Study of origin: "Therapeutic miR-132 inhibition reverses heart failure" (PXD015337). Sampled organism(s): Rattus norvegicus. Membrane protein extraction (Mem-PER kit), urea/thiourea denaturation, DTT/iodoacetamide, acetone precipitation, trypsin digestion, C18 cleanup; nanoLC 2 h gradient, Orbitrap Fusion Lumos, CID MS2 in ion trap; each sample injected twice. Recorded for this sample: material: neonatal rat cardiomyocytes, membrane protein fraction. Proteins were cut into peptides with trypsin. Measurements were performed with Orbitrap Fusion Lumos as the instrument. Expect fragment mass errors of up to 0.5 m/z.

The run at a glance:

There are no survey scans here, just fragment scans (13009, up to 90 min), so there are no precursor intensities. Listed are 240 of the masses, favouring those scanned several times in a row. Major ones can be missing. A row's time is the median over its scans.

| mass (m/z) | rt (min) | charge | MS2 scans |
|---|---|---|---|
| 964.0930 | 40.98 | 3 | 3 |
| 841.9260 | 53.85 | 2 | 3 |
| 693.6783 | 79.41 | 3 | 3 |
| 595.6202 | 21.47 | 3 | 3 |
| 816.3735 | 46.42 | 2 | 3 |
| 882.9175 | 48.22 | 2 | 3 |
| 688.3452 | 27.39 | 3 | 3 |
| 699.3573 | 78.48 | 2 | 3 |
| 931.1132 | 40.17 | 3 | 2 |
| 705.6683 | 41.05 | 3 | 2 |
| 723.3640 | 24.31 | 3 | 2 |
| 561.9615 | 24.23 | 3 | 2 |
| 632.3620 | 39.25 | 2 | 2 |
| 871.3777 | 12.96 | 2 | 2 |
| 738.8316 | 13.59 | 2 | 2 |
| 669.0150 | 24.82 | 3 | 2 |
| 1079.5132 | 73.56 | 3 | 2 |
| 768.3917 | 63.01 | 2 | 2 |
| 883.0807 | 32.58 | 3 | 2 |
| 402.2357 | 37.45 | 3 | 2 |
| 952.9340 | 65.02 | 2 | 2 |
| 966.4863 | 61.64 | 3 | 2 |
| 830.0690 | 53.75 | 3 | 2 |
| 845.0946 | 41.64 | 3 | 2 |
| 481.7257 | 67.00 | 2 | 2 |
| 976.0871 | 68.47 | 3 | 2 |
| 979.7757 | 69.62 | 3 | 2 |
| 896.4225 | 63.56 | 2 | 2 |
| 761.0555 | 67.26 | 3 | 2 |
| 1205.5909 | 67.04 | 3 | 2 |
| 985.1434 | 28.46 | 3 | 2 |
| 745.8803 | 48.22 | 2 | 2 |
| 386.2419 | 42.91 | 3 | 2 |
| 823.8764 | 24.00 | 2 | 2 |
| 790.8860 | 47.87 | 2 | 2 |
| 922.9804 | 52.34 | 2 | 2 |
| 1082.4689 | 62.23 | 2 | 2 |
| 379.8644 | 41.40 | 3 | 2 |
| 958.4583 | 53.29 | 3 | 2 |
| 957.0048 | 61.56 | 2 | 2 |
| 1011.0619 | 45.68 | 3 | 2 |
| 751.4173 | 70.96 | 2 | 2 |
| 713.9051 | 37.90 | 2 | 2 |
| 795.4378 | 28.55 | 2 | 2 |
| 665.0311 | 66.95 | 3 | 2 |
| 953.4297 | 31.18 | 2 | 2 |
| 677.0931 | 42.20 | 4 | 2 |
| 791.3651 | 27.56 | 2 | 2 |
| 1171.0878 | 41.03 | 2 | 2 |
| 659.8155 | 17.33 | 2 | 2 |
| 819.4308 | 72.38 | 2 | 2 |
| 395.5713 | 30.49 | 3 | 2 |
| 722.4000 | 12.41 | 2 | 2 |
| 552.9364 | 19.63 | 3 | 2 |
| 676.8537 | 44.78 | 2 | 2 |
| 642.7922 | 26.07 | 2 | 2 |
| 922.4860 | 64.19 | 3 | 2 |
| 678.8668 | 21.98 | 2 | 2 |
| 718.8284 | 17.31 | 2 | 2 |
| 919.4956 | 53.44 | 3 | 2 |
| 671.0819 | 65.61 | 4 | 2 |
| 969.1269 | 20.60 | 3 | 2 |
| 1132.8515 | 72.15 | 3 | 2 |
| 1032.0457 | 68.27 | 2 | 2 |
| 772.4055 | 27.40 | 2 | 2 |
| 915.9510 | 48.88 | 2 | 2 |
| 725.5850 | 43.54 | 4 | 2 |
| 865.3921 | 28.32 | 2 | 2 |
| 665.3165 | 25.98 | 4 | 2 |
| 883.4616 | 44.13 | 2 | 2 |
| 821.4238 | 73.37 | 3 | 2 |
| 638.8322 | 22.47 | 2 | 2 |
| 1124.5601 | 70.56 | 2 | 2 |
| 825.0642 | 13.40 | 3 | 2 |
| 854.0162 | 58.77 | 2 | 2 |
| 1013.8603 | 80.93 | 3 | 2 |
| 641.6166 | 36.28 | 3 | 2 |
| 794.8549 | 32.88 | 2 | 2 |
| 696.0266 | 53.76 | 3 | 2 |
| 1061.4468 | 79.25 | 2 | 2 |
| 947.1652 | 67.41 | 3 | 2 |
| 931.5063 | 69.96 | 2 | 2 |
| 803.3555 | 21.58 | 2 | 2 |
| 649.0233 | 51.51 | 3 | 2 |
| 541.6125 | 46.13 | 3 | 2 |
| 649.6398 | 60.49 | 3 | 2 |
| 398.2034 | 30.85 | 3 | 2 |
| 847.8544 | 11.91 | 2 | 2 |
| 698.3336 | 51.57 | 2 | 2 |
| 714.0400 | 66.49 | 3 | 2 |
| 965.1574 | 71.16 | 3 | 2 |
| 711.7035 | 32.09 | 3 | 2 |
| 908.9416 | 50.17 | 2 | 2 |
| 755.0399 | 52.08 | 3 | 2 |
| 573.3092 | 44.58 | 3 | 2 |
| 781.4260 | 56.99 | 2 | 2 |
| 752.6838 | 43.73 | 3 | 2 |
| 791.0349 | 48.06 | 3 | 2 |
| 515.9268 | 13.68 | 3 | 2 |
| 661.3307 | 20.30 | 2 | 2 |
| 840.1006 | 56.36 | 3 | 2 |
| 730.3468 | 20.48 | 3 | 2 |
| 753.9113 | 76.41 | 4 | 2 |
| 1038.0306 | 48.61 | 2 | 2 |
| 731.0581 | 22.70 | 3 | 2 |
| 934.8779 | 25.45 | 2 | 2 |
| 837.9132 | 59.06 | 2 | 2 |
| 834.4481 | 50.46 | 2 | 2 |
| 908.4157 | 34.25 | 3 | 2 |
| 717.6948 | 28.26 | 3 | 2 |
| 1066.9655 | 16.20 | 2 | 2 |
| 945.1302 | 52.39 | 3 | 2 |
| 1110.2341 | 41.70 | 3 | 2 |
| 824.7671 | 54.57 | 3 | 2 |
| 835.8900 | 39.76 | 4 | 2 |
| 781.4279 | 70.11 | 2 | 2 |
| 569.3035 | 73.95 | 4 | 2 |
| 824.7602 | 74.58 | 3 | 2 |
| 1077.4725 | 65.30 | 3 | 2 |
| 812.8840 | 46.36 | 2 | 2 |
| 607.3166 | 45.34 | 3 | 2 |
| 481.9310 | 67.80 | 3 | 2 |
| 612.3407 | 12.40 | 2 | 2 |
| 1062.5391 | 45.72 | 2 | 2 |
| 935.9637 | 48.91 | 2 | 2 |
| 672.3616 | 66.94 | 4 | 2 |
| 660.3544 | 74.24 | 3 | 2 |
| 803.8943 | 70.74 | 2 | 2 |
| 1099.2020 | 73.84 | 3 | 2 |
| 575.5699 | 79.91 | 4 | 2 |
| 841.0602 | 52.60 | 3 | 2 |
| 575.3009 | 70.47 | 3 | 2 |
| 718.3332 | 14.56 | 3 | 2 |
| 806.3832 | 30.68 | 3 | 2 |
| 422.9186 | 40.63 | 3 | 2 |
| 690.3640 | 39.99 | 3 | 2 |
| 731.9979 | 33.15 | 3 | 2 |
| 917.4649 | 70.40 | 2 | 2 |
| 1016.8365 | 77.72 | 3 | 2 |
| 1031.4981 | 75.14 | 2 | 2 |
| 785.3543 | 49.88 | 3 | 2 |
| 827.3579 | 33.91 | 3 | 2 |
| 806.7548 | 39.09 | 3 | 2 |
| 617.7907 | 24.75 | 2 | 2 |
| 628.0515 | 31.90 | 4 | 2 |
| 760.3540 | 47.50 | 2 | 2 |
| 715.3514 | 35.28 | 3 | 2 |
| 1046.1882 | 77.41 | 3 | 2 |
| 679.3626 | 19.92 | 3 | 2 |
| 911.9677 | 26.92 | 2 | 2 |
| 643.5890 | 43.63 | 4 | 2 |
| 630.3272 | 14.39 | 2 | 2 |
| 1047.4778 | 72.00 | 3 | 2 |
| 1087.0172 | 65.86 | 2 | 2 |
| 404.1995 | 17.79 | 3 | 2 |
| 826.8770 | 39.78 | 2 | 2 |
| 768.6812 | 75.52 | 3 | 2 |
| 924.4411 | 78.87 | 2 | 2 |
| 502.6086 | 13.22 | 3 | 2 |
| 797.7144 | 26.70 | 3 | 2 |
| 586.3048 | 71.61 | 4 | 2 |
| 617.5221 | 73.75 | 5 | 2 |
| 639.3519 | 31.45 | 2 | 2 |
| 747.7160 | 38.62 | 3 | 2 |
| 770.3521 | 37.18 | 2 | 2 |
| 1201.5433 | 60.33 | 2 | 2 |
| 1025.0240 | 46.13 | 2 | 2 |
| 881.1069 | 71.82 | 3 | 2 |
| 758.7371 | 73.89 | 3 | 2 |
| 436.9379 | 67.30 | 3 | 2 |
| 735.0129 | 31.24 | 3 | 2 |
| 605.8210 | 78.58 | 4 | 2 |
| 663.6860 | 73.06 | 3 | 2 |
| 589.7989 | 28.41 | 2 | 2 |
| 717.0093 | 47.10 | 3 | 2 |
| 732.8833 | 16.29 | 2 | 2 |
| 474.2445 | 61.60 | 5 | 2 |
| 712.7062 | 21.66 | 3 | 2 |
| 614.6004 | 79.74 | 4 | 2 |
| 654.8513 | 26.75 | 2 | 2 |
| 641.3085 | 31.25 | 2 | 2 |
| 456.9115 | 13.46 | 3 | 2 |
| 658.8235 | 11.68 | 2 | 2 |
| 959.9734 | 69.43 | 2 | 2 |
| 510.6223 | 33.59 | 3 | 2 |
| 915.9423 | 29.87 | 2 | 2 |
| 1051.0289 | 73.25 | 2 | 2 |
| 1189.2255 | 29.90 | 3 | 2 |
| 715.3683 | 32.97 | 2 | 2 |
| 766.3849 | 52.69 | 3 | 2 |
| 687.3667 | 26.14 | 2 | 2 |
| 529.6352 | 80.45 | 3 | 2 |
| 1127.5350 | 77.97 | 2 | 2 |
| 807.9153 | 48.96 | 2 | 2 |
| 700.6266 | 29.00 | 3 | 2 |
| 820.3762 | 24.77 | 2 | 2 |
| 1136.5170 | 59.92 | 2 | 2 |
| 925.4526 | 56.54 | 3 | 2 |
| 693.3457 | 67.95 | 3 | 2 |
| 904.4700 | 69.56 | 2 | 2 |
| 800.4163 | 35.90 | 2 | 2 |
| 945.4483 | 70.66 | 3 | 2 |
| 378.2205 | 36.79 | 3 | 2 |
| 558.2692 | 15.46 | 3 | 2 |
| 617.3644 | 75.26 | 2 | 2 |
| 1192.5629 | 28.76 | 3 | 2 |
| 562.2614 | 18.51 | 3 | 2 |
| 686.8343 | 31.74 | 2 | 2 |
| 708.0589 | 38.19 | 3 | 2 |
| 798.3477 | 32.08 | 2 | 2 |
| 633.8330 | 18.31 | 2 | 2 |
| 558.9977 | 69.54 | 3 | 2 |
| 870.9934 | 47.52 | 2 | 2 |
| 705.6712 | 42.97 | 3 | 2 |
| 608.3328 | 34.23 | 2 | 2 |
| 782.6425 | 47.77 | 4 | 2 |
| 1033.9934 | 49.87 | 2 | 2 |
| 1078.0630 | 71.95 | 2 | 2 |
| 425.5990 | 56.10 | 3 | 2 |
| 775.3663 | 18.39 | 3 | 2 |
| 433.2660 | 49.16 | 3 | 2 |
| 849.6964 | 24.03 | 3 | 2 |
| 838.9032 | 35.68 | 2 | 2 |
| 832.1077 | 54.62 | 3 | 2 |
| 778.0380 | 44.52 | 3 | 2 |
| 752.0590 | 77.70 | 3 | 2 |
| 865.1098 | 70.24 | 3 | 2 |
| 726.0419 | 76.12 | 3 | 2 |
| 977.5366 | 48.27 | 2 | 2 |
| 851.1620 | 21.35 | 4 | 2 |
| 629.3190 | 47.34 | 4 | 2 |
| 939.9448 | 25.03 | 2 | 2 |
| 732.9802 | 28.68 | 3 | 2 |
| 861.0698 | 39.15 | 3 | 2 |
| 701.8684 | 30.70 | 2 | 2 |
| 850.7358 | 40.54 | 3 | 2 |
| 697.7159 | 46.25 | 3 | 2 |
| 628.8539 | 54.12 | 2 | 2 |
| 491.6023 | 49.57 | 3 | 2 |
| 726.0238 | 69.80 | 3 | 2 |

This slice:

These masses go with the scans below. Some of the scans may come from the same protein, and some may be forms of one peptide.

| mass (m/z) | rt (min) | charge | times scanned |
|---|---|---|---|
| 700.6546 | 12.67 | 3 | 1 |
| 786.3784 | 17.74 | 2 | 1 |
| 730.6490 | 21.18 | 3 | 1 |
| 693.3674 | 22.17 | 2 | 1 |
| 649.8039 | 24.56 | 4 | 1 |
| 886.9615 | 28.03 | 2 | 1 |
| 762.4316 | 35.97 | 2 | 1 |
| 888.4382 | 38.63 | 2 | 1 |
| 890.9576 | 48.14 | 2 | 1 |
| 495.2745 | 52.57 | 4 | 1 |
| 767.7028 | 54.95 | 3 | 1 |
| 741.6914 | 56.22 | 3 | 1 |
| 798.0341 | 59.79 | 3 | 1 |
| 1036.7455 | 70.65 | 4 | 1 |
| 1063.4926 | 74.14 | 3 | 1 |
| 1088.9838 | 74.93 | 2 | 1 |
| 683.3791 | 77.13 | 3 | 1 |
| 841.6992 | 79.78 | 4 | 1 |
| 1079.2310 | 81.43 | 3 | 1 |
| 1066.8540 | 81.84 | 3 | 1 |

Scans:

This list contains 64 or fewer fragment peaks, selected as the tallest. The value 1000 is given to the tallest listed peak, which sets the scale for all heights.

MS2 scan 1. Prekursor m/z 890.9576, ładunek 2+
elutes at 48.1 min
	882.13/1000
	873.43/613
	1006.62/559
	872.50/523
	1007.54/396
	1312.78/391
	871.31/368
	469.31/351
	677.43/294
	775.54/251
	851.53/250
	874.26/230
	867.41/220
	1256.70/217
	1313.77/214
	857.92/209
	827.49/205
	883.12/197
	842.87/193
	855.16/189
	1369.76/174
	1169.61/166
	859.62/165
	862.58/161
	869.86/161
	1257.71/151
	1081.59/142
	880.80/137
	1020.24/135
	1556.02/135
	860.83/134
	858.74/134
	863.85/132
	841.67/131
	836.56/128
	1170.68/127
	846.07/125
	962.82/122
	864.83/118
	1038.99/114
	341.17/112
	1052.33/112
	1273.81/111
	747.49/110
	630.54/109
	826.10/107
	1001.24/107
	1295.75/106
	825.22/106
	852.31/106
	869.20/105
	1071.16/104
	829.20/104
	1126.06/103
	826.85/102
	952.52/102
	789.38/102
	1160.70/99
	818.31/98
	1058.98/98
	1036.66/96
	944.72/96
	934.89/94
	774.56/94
Ranking:
1. KPWLSYPYYNPPQK: 0.99
Source protein: Prenylcysteine oxidase 1 (Pcyox1, Q99ML5)
Labelled peaks:
| m/z | ion |
|---|---|
| 469.31 | y4 |
| 747.49 | a6 |
| 775.54 | b6 |
| 872.50 | b7 |
| 882.13 | parent-H2O++ |
| 1006.62 | y8 |
| 1007.54 | y8 M+1 |
| 1169.61 | y9 |
| 1170.68 | y9 M+1 |
| 1256.70 | y10 |
| 1257.71 | y10 M+1 |
| 1295.75 | b10-NH3 |
| 1312.78 | b10 |
| 1313.77 | b10 M+1 |
| 1369.76 | y11 |

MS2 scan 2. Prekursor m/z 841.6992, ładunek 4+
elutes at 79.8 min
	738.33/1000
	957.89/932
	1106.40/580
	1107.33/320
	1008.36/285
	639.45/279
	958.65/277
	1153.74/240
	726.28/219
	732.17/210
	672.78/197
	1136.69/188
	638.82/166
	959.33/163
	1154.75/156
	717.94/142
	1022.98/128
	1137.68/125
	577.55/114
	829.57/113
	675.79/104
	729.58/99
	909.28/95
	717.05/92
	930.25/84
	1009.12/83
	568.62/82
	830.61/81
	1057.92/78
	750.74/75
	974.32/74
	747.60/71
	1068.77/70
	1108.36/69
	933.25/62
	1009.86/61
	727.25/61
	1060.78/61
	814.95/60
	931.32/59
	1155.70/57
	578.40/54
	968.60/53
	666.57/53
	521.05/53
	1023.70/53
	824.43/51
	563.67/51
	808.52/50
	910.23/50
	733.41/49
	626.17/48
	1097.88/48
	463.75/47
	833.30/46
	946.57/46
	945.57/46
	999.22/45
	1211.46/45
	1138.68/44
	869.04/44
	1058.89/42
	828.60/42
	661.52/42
Ranking:
1. QGLYDRLPPLPVTPGMEGAGVVVAVGEGVSDRK: 0.90
Source protein: Synaptic vesicle membrane protein VAT-1 homolog (Vat1, Q3MIE4)
Labelled peaks:
| m/z | ion |
|---|---|
| 577.55 | b10++ |
| 638.82 | y20+++ |
| 661.52 | y6 |
| 675.79 | b12++ |
| 726.28 | b13++ |
| 814.95 | y17++ |
| 829.57 | b7-NH3 or y8-H2O |
| 909.28 | y19++ |
| 946.57 | y9 |
| 957.89 | y20++ |
| 1008.36 | y21++ |
| 1106.40 | y23++ |
| 1136.69 | b10-NH3 |
| 1137.68 | b10-NH3 M+1 |
| 1153.74 | b10 or y24-H2O++ |

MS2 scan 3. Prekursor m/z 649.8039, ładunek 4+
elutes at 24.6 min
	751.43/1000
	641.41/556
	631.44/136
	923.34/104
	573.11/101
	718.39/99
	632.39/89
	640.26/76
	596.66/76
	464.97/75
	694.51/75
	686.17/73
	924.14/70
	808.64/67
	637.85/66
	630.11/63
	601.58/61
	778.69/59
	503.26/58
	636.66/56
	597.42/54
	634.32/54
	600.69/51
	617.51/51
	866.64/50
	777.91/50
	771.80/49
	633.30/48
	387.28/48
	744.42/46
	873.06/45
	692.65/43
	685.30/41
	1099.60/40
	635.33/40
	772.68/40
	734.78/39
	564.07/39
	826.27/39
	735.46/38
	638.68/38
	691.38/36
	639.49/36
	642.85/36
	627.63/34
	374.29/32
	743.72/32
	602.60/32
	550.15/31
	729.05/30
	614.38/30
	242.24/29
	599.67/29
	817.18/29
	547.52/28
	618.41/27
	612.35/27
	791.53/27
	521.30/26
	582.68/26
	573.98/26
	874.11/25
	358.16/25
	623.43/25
Ranking:
1. QHEEKVTEEVQDTDHQVWSGSK: 0.99
Source protein: Protein OS-9 (Os9, Q5RKH6)
Labelled peaks:
| m/z | ion |
|---|---|
| 573.11 | y10++ |
| 634.32 | b5-H2O |
| 694.51 | y12++ |
| 751.43 | b6 |
| 791.53 | y7 |
| 873.06 | y15++ |
| 923.34 | y16++ |

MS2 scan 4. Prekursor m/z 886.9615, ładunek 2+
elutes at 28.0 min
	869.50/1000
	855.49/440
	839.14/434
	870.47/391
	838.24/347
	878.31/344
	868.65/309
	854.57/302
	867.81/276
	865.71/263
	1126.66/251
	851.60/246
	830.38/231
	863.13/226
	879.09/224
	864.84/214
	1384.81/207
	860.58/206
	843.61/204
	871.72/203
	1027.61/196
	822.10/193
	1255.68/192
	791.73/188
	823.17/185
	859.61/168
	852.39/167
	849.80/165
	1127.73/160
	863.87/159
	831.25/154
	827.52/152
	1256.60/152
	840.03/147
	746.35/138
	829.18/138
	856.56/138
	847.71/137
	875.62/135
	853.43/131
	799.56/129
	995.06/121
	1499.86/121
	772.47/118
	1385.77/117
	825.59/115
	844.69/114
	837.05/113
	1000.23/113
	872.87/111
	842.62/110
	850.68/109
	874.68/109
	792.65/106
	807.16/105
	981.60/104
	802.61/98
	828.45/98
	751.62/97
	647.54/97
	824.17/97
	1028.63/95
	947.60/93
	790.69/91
Ranking:
1. TAVSAQLRAEVEENQK: 0.90
Source protein: UDP-glucose:glycoprotein glucosyltransferase 1 (Uggt1, Q9JLA3)
Labelled peaks:
| m/z | ion |
|---|---|
| 746.35 | y6 |
| 751.62 | y13++ |
| 827.52 | b8 |
| 828.45 | b8 M+1 |
| 875.62 | y7 |
| 878.31 | parent-H2O++ |
| 1027.61 | b10 |
| 1028.63 | b10 M+1 |
| 1126.66 | b11 |
| 1127.73 | b11 M+1 |
| 1255.68 | b12 |
| 1256.60 | b12 M+1 |
| 1384.81 | b13 |
| 1385.77 | b13 M+1 |

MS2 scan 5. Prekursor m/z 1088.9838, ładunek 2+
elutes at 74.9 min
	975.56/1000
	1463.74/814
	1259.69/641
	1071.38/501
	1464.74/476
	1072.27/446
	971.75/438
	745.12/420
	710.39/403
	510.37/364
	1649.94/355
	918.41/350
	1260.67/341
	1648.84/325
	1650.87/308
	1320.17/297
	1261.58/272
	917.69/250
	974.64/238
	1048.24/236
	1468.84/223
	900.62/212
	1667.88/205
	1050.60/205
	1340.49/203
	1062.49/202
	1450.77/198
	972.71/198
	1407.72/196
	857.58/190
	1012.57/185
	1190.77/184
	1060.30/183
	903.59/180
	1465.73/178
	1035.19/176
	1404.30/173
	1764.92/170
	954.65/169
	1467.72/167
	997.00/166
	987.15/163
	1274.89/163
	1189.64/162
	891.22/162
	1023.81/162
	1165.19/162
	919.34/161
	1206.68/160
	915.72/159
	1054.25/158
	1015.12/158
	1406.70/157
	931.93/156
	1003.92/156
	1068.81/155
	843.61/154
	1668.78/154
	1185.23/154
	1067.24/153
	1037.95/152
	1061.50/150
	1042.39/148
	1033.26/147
Ranking:
1. NIDADGQGFC(cam)QGGFSIDFTK: 0.99
Source protein: Integrin subunit alpha V (Itgav, F1LZX9)
Labelled peaks:
| m/z | ion |
|---|---|
| 510.37 | y4 |
| 710.39 | y6 |
| 857.58 | y7 |
| 900.62 | b9-H2O |
| 918.41 | b9 |
| 919.34 | b9 M+1 |
| 971.75 | y9 |
| 972.71 | y9 M+1 |
| 975.56 | y18++ |
| 1189.64 | b11-NH3 |
| 1206.68 | b11 |
| 1259.69 | y11 |
| 1260.67 | y11 M+1 |
| 1406.70 | y12 |
| 1450.77 | b14-NH3 |
| 1463.74 | y13 |
| 1464.74 | y13 M+1 |
| 1467.72 | b14 |
| 1648.84 | y15 |
| 1649.94 | y15 M+1 |
| 1667.88 | b16 |
| 1668.78 | b16 M+1 |
| 1764.92 | b17-H2O |

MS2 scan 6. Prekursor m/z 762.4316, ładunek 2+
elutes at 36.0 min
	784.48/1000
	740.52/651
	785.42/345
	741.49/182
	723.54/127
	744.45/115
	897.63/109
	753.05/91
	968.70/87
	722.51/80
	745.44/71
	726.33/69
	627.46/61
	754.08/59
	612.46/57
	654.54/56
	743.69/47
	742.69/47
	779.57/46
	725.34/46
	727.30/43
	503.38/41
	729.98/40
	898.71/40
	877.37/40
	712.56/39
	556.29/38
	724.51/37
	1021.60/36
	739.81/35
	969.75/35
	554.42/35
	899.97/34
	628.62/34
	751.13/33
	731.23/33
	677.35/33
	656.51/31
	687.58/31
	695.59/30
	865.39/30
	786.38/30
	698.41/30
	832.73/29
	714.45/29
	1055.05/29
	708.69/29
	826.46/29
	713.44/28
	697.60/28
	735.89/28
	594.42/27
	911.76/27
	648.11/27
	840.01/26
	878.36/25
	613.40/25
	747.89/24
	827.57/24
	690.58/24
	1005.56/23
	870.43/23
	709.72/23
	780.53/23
Ranking:
1. LVQSQALPPSSLQR: 0.90
Source protein: Nicastrin (Ncstn, Q8CGU6)
Labelled peaks:
| m/z | ion |
|---|---|
| 503.38 | y4 |
| 627.46 | b6 |
| 722.51 | b7-H2O |
| 723.54 | b7-NH3 |
| 724.51 | b7-NH3 M+1 |
| 740.52 | b7 |
| 741.49 | b7 M+1 |
| 784.48 | y7 |
| 785.42 | y7 M+1 |
| 897.63 | y8 |
| 898.71 | y8 M+1 |
| 968.70 | y9 |
| 969.75 | y9 M+1 |
| 1021.60 | b10 |

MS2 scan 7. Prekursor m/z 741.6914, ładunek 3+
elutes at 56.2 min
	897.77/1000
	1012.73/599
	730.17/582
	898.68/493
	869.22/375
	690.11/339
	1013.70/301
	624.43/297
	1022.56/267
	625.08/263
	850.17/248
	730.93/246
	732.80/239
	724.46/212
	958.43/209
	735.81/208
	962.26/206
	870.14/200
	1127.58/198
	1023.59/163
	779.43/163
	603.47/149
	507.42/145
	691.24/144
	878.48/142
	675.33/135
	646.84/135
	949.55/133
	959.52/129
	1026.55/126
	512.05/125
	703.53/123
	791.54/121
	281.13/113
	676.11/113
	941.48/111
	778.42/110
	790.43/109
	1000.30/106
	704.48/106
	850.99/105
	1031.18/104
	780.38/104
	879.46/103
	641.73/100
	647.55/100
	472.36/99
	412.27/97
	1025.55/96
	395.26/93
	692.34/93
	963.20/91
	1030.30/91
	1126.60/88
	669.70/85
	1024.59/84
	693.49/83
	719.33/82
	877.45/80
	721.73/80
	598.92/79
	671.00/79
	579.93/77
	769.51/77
Ranking:
1. QATEGPC(cam)TMPKPGVFDFVNK: 0.90
Source protein: Enoyl-CoA delta isomerase 2 (Eci2, Q5XIC0)
Labelled peaks:
| m/z | ion |
|---|---|
| 412.27 | b4-H2O |
| 507.42 | y4 |
| 579.93 | y15+++ |
| 598.92 | y16+++ |
| 624.43 | y11++ |
| 690.11 | y12++ |
| 735.81 | parent-H2O+++ |
| 769.51 | y6 |
| 869.22 | y15++ |
| 897.77 | y16++ |
| 958.43 | b9-H2O |
| 959.52 | b9-H2O M+1 |
| 962.26 | y17++ |
| 1012.73 | y18++ |
| 1022.56 | y9 |
| 1023.59 | y9 M+1 |

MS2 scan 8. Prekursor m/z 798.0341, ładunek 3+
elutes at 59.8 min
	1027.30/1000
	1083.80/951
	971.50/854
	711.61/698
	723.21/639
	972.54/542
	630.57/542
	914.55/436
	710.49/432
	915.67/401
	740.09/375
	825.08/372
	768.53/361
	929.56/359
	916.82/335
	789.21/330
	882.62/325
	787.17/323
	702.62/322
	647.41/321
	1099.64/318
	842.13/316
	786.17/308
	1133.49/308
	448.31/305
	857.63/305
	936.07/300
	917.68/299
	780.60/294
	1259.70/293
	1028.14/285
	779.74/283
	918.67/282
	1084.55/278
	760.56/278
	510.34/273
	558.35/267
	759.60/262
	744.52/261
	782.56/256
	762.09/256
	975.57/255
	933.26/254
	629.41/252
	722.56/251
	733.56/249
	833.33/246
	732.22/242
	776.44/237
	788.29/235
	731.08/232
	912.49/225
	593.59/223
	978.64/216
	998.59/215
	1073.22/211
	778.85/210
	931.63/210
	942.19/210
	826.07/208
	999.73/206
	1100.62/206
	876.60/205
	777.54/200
Relative to scan 5, this peptide measures about 215.13 Da heavier. Shared peaks include scan 5's y4, y6, y7, y9, y11 and y18++.
Ranking:
1. SKNIDADGQGFC(cam)QGGFSIDFTK: 0.99
Source protein: Integrin subunit alpha V (Itgav, F1LZX9)
Labelled peaks:
| m/z | ion |
|---|---|
| 510.34 | y4 |
| 558.35 | b5 |
| 629.41 | b6 |
| 630.57 | y11++ |
| 647.41 | b12++ |
| 710.49 | y6 |
| 711.61 | b13++ |
| 731.08 | b14-H2O++ |
| 740.09 | b14++ |
| 744.52 | b7 |
| 759.60 | b15-H2O++ |
| 768.53 | b15++ |
| 825.08 | y15++ |
| 842.13 | b16++ |
| 857.63 | y7 |
| 876.60 | b17-H2O++ |
| 882.62 | y16++ |
| 912.49 | b9-NH3 |
| 914.55 | y8 |
| 929.56 | b9 |
| 942.19 | b18++ |
| 971.50 | y9 |
| 972.54 | y9 M+1 |
| 975.57 | y18++ |
| 1073.22 | b20++ |
| 1099.64 | y10 |
| 1100.62 | y10 M+1 |
| 1259.70 | y11 |

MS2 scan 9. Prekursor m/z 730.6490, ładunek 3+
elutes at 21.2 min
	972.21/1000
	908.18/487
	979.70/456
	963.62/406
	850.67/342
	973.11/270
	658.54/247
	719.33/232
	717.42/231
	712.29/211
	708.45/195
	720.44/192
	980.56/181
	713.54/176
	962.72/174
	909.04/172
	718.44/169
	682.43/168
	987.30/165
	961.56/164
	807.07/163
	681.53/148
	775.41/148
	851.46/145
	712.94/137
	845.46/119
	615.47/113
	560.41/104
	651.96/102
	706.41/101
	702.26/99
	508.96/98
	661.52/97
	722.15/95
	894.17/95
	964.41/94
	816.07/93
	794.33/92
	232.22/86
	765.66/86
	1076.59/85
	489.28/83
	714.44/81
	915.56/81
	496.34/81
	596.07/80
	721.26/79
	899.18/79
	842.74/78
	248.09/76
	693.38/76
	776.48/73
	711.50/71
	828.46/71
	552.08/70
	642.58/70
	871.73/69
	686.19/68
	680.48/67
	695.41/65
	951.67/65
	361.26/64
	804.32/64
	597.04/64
Ranking:
1. SC(cam)QDSRPGPEDGENTAQWR: 0.99
Source protein: Presenilin-2 (Psen2, O88777)
Labelled peaks:
| m/z | ion |
|---|---|
| 248.09 | b2 |
| 361.26 | y2 |
| 489.28 | y3 |
| 560.41 | y4 |
| 615.47 | b11++ |
| 651.96 | y11++ |
| 661.52 | y5 |
| 680.48 | y12++ |
| 708.45 | b13++ |
| 765.66 | b14++ |
| 775.41 | y6 |
| 776.48 | y6 M+1 |
| 807.07 | y14++ or b15-H2O++ |
| 816.07 | b15++ |
| 850.67 | y15++ |
| 908.18 | y16++ |
| 915.56 | b17++ |
| 961.56 | y8 |
| 972.21 | y17++ |
| 1076.59 | y9 |

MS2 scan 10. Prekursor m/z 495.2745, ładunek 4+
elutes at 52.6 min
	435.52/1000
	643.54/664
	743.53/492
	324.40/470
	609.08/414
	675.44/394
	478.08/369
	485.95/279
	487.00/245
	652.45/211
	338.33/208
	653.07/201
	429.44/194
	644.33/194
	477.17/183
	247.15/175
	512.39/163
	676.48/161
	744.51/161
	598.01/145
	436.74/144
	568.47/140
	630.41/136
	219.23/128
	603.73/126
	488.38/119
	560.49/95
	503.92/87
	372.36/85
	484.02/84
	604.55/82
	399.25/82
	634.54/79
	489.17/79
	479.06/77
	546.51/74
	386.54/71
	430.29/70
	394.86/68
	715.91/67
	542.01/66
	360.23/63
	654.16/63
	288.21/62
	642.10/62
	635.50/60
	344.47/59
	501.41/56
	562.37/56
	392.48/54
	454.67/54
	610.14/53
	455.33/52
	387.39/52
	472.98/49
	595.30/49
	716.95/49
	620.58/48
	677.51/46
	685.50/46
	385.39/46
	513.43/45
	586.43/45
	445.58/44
Ranking:
1. LRELYPSLEGQLKEFR: 0.80
2. anything else: 0.20
Source protein: UDP-glucose:glycoprotein glucosyltransferase 1 (Uggt1, Q9JLA3), if the peptide is right
Labelled peaks:
| m/z | ion |
|---|---|
| 338.33 | b5++ |
| 399.25 | b3 |
| 435.52 | y11+++ |
| 503.92 | y8++ |
| 512.39 | b4 |
| 513.43 | b4 M+1 |
| 560.49 | y9++ |
| 603.73 | y10++ |
| 643.54 | y11-H2O++ or b11++ |
| 652.45 | y11++ |
| 675.44 | b5 |
| 676.48 | b5 M+1 |

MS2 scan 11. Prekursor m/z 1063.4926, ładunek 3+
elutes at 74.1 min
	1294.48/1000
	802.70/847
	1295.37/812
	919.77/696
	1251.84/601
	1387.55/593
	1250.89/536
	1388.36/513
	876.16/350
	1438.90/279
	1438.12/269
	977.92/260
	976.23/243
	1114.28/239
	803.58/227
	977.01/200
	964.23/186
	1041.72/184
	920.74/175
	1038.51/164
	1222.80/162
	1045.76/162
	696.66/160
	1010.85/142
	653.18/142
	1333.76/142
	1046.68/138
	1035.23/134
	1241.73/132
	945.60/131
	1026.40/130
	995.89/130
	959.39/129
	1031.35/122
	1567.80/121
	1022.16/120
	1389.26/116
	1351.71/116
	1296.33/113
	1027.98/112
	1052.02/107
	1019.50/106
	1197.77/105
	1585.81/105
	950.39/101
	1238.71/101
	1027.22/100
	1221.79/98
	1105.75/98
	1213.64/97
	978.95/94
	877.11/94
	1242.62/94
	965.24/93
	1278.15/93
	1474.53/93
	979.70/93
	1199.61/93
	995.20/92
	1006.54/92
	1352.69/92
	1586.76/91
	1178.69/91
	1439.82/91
Ranking:
1. GGEATWSGSEFEISFPDSPGSQAQVDHLPR: 0.90
Source protein: Golgi reassembly-stacking protein 1 (Gorasp1, O35254)
Labelled peaks:
| m/z | ion |
|---|---|
| 802.70 | y15++ |
| 876.16 | y16++ |
| 919.77 | y17++ |
| 976.23 | y18++ |
| 1114.28 | y20++ |
| 1178.69 | y21++ |
| 1250.89 | y23++ |
| 1294.48 | y24++ |
| 1351.71 | b13 |
| 1352.69 | b13 M+1 |
| 1387.55 | y25++ |
| 1585.81 | b15 or y15-H2O |

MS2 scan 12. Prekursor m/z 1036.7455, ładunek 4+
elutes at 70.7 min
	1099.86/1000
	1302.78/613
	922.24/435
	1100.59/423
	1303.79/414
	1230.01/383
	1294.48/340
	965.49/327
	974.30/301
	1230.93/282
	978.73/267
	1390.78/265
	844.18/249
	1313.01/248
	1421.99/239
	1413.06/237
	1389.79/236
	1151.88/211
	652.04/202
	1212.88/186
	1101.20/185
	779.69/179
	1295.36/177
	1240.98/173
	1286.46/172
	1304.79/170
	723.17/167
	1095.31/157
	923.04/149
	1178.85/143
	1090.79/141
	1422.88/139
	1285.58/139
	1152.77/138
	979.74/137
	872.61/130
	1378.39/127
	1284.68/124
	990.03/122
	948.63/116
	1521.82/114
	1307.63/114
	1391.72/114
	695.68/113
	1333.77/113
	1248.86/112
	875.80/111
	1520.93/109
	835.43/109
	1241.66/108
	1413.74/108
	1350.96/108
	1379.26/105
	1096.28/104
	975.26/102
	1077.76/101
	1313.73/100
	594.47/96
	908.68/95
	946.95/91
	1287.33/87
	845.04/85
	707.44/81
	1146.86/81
Ranking:
1. STVHDQEHIMEHLEGVINQPEAEMSPQELQLHYFK: 0.99
Source protein: Multiple coagulation factor deficiency protein 2 homolog (Mcfd2, Q8K5B3)
Labelled peaks:
| m/z | ion |
|---|---|
| 594.47 | y4 |
| 652.04 | y10++ |
| 707.44 | y5 |
| 835.43 | y6 |
| 844.18 | b14++ |
| 872.61 | b15++ |
| 922.24 | b16++ |
| 948.63 | y7 |
| 974.30 | y16++ |
| 978.73 | b17++ |
| 1077.76 | y8 |
| 1095.31 | y18++ |
| 1099.86 | b19++ |
| 1151.88 | y19++ |
| 1212.88 | b21++ |
| 1230.01 | y21++ or b32+++ |
| 1284.68 | y10-H2O or b33+++ |
| 1286.46 | y32+++ |
| 1294.48 | y22++ |
| 1302.78 | y10 |
| 1303.79 | y10 M+1 |
| 1307.63 | b11 |
| 1350.96 | y23++ |
| 1378.39 | b24++ |
| 1389.79 | y11 |
| 1421.99 | b25++ |
| 1520.93 | y12 |
| 1521.82 | y12 M+1 |

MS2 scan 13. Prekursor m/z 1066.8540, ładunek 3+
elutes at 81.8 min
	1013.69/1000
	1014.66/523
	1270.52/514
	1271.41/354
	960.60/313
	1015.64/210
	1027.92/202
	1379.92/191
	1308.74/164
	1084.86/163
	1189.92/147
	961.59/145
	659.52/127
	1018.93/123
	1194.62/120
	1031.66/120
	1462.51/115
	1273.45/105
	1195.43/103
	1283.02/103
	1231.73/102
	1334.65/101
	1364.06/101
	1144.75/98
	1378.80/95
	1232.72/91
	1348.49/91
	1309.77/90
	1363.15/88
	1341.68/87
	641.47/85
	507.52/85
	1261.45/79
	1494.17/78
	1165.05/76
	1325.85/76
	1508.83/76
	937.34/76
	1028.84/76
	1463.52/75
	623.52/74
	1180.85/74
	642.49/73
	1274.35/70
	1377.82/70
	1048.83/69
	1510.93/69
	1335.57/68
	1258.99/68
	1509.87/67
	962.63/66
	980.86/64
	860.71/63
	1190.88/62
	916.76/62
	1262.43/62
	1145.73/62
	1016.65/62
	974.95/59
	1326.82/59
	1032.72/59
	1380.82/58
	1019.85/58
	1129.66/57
Ranking:
1. STGLNSVPSQILQGQWAAQSMPPSFGYSMK picked at isotope +1: 0.90
Source protein: Integrin subunit alpha V (Itgav, F1LZX9)
Labelled peaks:
| m/z | ion |
|---|---|
| 507.52 | y9++ |
| 641.47 | b7-H2O |
| 659.52 | b7 |
| 937.34 | y17++ |
| 1013.69 | y9 |
| 1014.66 | y9 M+1 |
| 1018.93 | b20-H2O++ |
| 1027.92 | b20++ |
| 1084.86 | b11 or b21-NH3++ |
| 1144.75 | y10 |
| 1145.73 | y10 M+1 |
| 1180.85 | b12-NH3 |
| 1231.73 | y11 |
| 1232.72 | y11 M+1 |
| 1270.52 | y23++ |
| 1325.85 | b13 |
| 1341.68 | y12-H2O |
| 1363.15 | y25++ |
| 1510.93 | b15 |

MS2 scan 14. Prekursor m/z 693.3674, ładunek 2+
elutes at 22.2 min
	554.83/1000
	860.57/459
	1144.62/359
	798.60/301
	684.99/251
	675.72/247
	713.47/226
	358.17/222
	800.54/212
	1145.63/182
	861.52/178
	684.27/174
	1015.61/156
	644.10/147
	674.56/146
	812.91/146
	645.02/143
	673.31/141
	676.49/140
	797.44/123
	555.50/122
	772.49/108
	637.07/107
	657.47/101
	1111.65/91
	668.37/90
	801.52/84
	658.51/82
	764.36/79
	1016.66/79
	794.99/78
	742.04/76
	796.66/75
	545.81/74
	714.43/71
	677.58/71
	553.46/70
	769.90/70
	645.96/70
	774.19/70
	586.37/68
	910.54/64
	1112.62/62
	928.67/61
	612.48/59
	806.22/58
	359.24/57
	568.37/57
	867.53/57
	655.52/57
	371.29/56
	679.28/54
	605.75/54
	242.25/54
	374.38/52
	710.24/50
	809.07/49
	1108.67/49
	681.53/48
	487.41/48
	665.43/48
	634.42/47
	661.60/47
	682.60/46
Ranking:
1. LQESQSPELVQK: 0.99
Source protein: Protein OS-9 (Os9, Q5RKH6)
Labelled peaks:
| m/z | ion |
|---|---|
| 242.25 | b2 |
| 371.29 | b3 |
| 374.38 | y3 |
| 487.41 | y4 |
| 568.37 | b5-H2O |
| 586.37 | b5 |
| 637.07 | y11++ |
| 673.31 | b6 |
| 684.27 | parent-H2O++ |
| 713.47 | y6 |
| 714.43 | y6 M+1 |
| 800.54 | y7 |
| 801.52 | y7 M+1 |
| 910.54 | y8-H2O |
| 928.67 | y8 |
| 1015.61 | y9 |
| 1016.66 | y9 M+1 |
| 1111.65 | b10 |
| 1112.62 | b10 M+1 |
| 1144.62 | y10 |
| 1145.63 | y10 M+1 |

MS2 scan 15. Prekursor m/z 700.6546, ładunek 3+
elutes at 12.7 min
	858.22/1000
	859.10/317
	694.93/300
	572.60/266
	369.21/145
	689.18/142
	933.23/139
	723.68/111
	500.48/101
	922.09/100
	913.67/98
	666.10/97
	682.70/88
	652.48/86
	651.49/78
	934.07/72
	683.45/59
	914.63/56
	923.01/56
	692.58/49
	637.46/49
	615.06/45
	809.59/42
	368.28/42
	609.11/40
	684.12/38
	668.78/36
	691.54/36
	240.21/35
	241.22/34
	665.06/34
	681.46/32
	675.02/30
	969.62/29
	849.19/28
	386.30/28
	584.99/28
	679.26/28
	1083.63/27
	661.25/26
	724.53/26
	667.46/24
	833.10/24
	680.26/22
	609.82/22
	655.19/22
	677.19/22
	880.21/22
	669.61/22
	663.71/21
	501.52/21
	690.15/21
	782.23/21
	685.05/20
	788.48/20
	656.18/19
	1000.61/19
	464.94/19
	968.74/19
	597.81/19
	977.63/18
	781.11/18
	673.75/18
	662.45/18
Ranking:
1. QEQPGDDTTEAPQREAEAK: 0.99
Source protein: Protein OS-9 (Os9, Q5RKH6)
Labelled peaks:
| m/z | ion |
|---|---|
| 369.21 | b3-NH3 |
| 386.30 | b3 |
| 500.48 | y9++ |
| 572.60 | y16+++ |
| 655.19 | b6 |
| 666.10 | y12++ |
| 694.93 | parent-H2O+++ |
| 723.68 | y13++ |
| 809.59 | y15++ |
| 858.22 | y16++ |
| 922.09 | y17++ |

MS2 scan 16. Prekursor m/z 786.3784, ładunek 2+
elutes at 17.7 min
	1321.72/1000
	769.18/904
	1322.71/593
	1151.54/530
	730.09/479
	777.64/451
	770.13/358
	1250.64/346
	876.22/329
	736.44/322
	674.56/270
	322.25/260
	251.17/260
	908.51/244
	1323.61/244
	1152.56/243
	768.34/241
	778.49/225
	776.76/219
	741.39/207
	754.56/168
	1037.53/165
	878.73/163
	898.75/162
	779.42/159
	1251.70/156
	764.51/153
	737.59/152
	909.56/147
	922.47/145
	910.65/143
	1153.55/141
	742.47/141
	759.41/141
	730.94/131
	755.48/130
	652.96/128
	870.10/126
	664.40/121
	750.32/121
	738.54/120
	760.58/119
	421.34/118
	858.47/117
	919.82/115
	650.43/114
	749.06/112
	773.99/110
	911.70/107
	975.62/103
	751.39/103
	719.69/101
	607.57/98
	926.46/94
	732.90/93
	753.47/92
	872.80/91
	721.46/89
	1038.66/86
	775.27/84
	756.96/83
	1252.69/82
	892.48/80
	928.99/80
Ranking:
1. LHAVNEEEC(cam)TTLR: 0.99
Source protein: Enoyl-CoA delta isomerase 2 (Eci2, Q5XIC0)
Labelled peaks:
| m/z | ion |
|---|---|
| 251.17 | b2 |
| 322.25 | b3 |
| 421.34 | b4 |
| 650.43 | y5 |
| 664.40 | b6 |
| 730.09 | y12++ |
| 777.64 | parent-H2O++ |
| 779.42 | y6 |
| 908.51 | y7 |
| 909.56 | y7 M+1 |
| 922.47 | b8 |
| 1037.53 | y8 |
| 1038.66 | y8 M+1 |
| 1151.54 | y9 |
| 1152.56 | y9 M+1 |
| 1250.64 | y10 |
| 1251.70 | y10 M+1 |
| 1321.72 | y11 |
| 1322.71 | y11 M+1 |

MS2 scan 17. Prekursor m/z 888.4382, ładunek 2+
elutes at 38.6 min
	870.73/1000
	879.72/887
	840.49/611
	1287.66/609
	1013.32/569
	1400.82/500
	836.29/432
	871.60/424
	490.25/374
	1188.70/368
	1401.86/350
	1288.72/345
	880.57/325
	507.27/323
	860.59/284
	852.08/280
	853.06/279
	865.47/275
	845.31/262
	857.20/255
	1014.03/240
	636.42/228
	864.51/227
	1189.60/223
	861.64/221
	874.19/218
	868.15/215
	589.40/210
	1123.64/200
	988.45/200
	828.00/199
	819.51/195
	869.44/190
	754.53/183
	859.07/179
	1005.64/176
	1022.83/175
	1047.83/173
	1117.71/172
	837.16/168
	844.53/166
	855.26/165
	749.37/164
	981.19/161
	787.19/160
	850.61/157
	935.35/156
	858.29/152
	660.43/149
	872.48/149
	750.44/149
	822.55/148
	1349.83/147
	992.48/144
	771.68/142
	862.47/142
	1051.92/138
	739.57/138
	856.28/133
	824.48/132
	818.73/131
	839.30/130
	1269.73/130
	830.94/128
Ranking:
1. QGLQSQEQQLEFQGR: 0.99
Source protein: 2'-5'-oligoadenylate synthase-like protein 1 (Oasl, G3V645)
Labelled peaks:
| m/z | ion |
|---|---|
| 507.27 | y4 |
| 636.42 | y5 |
| 739.57 | y12++ |
| 749.37 | y6 |
| 824.48 | y14++ |
| 879.72 | parent-H2O++ |
| 988.45 | y8-NH3 |
| 1005.64 | y8 |
| 1269.73 | b11 |
| 1349.83 | y11 |

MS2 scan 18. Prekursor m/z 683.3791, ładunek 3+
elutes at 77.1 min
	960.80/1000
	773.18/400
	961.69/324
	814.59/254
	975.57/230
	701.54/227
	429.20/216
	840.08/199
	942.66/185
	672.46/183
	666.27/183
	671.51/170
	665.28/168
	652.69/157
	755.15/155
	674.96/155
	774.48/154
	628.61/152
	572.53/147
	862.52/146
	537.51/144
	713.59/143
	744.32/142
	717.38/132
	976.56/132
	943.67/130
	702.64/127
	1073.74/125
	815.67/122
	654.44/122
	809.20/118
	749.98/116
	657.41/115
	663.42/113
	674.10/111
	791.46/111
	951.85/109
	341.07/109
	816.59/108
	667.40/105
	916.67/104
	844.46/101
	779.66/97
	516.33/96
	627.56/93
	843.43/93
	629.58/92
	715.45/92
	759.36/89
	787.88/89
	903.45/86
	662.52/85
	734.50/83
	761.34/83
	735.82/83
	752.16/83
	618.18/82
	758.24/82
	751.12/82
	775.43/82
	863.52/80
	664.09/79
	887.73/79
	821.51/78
Ranking:
1. KNQYQEALMQLEAILKK: 0.99
Source protein: Cytochrome P450 20A1 (Cyp20a1, Q6P7D4)
Labelled peaks:
| m/z | ion |
|---|---|
| 516.33 | b4-H2O |
| 537.51 | y9++ |
| 572.53 | y5 |
| 701.54 | y6 |
| 702.64 | y6 M+1 |
| 758.24 | y13++ |
| 774.48 | b13++ or b6-NH3 |
| 791.46 | b6 |
| 814.59 | y7 |
| 815.67 | y7 M+1 |
| 844.46 | b7-H2O |
| 862.52 | b7 |
| 863.52 | b7 M+1 |
| 887.73 | b15++ |
| 942.66 | y8 |
| 943.67 | y8 M+1 |
| 951.85 | b16++ or y16-H2O++ |
| 960.80 | y16++ |
| 975.57 | b8 |
| 976.56 | b8 M+1 |
| 1073.74 | y9 |

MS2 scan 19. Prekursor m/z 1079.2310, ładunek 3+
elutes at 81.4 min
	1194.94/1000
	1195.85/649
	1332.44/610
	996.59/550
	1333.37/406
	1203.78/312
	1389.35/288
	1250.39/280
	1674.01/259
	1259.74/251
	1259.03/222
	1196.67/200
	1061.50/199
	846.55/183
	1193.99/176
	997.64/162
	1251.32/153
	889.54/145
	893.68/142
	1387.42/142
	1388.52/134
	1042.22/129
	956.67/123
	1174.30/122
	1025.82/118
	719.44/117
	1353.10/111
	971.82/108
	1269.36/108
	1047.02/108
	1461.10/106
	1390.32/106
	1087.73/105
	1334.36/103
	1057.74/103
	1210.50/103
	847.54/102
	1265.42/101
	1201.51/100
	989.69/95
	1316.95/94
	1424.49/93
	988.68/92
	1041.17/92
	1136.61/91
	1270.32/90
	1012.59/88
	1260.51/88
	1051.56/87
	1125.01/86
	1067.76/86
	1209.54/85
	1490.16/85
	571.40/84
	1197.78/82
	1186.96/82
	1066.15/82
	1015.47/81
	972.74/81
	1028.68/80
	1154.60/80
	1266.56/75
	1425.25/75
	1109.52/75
Ranking:
1. QGLYDRLPPLPVTPGMEGAGVVVAVGEGVSDR: 0.90
Source protein: Synaptic vesicle membrane protein VAT-1 homolog (Vat1, Q3MIE4)
Labelled peaks:
| m/z | ion |
|---|---|
| 719.44 | y7 |
| 846.55 | b7 |
| 847.54 | b7 M+1 |
| 889.54 | y9 |
| 893.68 | y19++ |
| 988.68 | y10 |
| 996.59 | b19++ |
| 1025.82 | b20++ |
| 1042.22 | y22++ |
| 1066.15 | b21-H2O++ |
| 1087.73 | y11 |
| 1125.01 | b22++ |
| 1136.61 | b10-NH3 |
| 1174.30 | b23++ |
| 1250.39 | b25-H2O++ |

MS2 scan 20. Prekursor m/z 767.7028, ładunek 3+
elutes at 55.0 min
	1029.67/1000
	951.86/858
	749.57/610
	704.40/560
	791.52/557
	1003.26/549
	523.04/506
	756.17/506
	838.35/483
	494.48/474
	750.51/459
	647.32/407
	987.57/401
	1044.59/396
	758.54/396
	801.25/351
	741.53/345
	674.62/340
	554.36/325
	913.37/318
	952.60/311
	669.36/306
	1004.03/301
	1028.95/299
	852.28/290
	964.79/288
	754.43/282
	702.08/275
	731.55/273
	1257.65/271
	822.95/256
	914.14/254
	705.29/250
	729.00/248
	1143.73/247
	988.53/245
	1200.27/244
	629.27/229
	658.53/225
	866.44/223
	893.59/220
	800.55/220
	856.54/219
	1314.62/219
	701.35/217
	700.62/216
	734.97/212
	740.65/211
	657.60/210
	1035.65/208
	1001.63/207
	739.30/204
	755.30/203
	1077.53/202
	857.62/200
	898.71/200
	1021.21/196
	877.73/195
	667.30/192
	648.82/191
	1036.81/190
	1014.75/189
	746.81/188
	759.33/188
Ranking:
1. TGSETPQAPMSAVGPVSGGPGGFGR: 0.90
Source protein: Paraspeckle component 1 (Pspc1, Q4KLH4)
Labelled peaks:
| m/z | ion |
|---|---|
| 494.48 | y11++ |
| 523.04 | y12++ |
| 647.32 | y7 |
| 648.82 | b14-H2O++ |
| 701.35 | b7 |
| 704.40 | y8 |
| 705.29 | y8 M+1 |
| 754.43 | b8-H2O |
| 756.17 | b16++ |
| 791.52 | y9 |
| 801.25 | y18++ |
| 913.37 | y20++ |
| 987.57 | y11 |
| 988.53 | y11 M+1 |
| 1035.65 | b23++ |
| 1044.59 | y12 |
| 1143.73 | y13 |
| 1257.65 | b13 |
| 1314.62 | b14 |

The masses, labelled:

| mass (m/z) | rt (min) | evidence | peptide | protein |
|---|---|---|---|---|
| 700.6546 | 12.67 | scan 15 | QEQPGDDTTEAPQREAEAK | Os9 |
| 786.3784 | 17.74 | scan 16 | LHAVNEEEC(cam)TTLR | Eci2 |
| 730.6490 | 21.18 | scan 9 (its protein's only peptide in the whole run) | SC(cam)QDSRPGPEDGENTAQWR | Psen2 (rests on one peptide) |
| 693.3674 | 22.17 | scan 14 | LQESQSPELVQK | Os9 |
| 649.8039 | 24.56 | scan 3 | QHEEKVTEEVQDTDHQVWSGSK | Os9 |
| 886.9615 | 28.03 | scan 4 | TAVSAQLRAEVEENQK | Uggt1 |
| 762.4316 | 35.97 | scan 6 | LVQSQALPPSSLQR | Ncstn |
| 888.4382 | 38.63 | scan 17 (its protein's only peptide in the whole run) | QGLQSQEQQLEFQGR | Oasl (rests on one peptide) |
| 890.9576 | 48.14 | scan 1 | KPWLSYPYYNPPQK | Pcyox1 |
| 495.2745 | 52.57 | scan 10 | LRELYPSLEGQLKEFR (uncertain) | Uggt1, if the peptide is right |
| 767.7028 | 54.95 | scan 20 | TGSETPQAPMSAVGPVSGGPGGFGR | Pspc1 |
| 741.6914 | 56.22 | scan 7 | QATEGPC(cam)TMPKPGVFDFVNK | Eci2 |
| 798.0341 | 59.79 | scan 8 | SKNIDADGQGFC(cam)QGGFSIDFTK | Itgav |
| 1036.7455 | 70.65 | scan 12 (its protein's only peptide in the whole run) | STVHDQEHIMEHLEGVINQPEAEMSPQELQLHYFK | Mcfd2 (rests on one peptide) |
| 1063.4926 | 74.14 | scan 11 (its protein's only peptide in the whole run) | GGEATWSGSEFEISFPDSPGSQAQVDHLPR | Gorasp1 (rests on one peptide) |
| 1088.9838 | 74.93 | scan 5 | NIDADGQGFC(cam)QGGFSIDFTK | Itgav |
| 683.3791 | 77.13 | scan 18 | KNQYQEALMQLEAILKK | Cyp20a1 |
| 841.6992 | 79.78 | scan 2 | QGLYDRLPPLPVTPGMEGAGVVVAVGEGVSDRK | Vat1 |
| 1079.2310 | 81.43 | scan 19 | QGLYDRLPPLPVTPGMEGAGVVVAVGEGVSDR | Vat1 |
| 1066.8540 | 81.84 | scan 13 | STGLNSVPSQILQGQWAAQSMPPSFGYSMK picked at isotope +1 | Itgav |

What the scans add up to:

- Scans 2 and 19: 2 peptides of Synaptic vesicle membrane protein VAT-1 homolog (Vat1, Q3MIE4). These scans cover residues 108-140 of its 404 residues.
- Scans 3, 14 and 15: 3 peptides of Protein OS-9 (Os9, Q5RKH6). These scans cover residues 267-288, 384-402 and 503-514 of its 666 residues.
- Scans 5, 8 and 13: 3 peptides of Integrin subunit alpha V (Itgav, F1LZX9). These scans cover residues 174-195 and 410-439 of its 1043 residues.
- Scans 7 and 16: 2 peptides of Enoyl-CoA delta isomerase 2 (Eci2, Q5XIC0). These scans cover residues 69-88 and 357-369 of its 391 residues.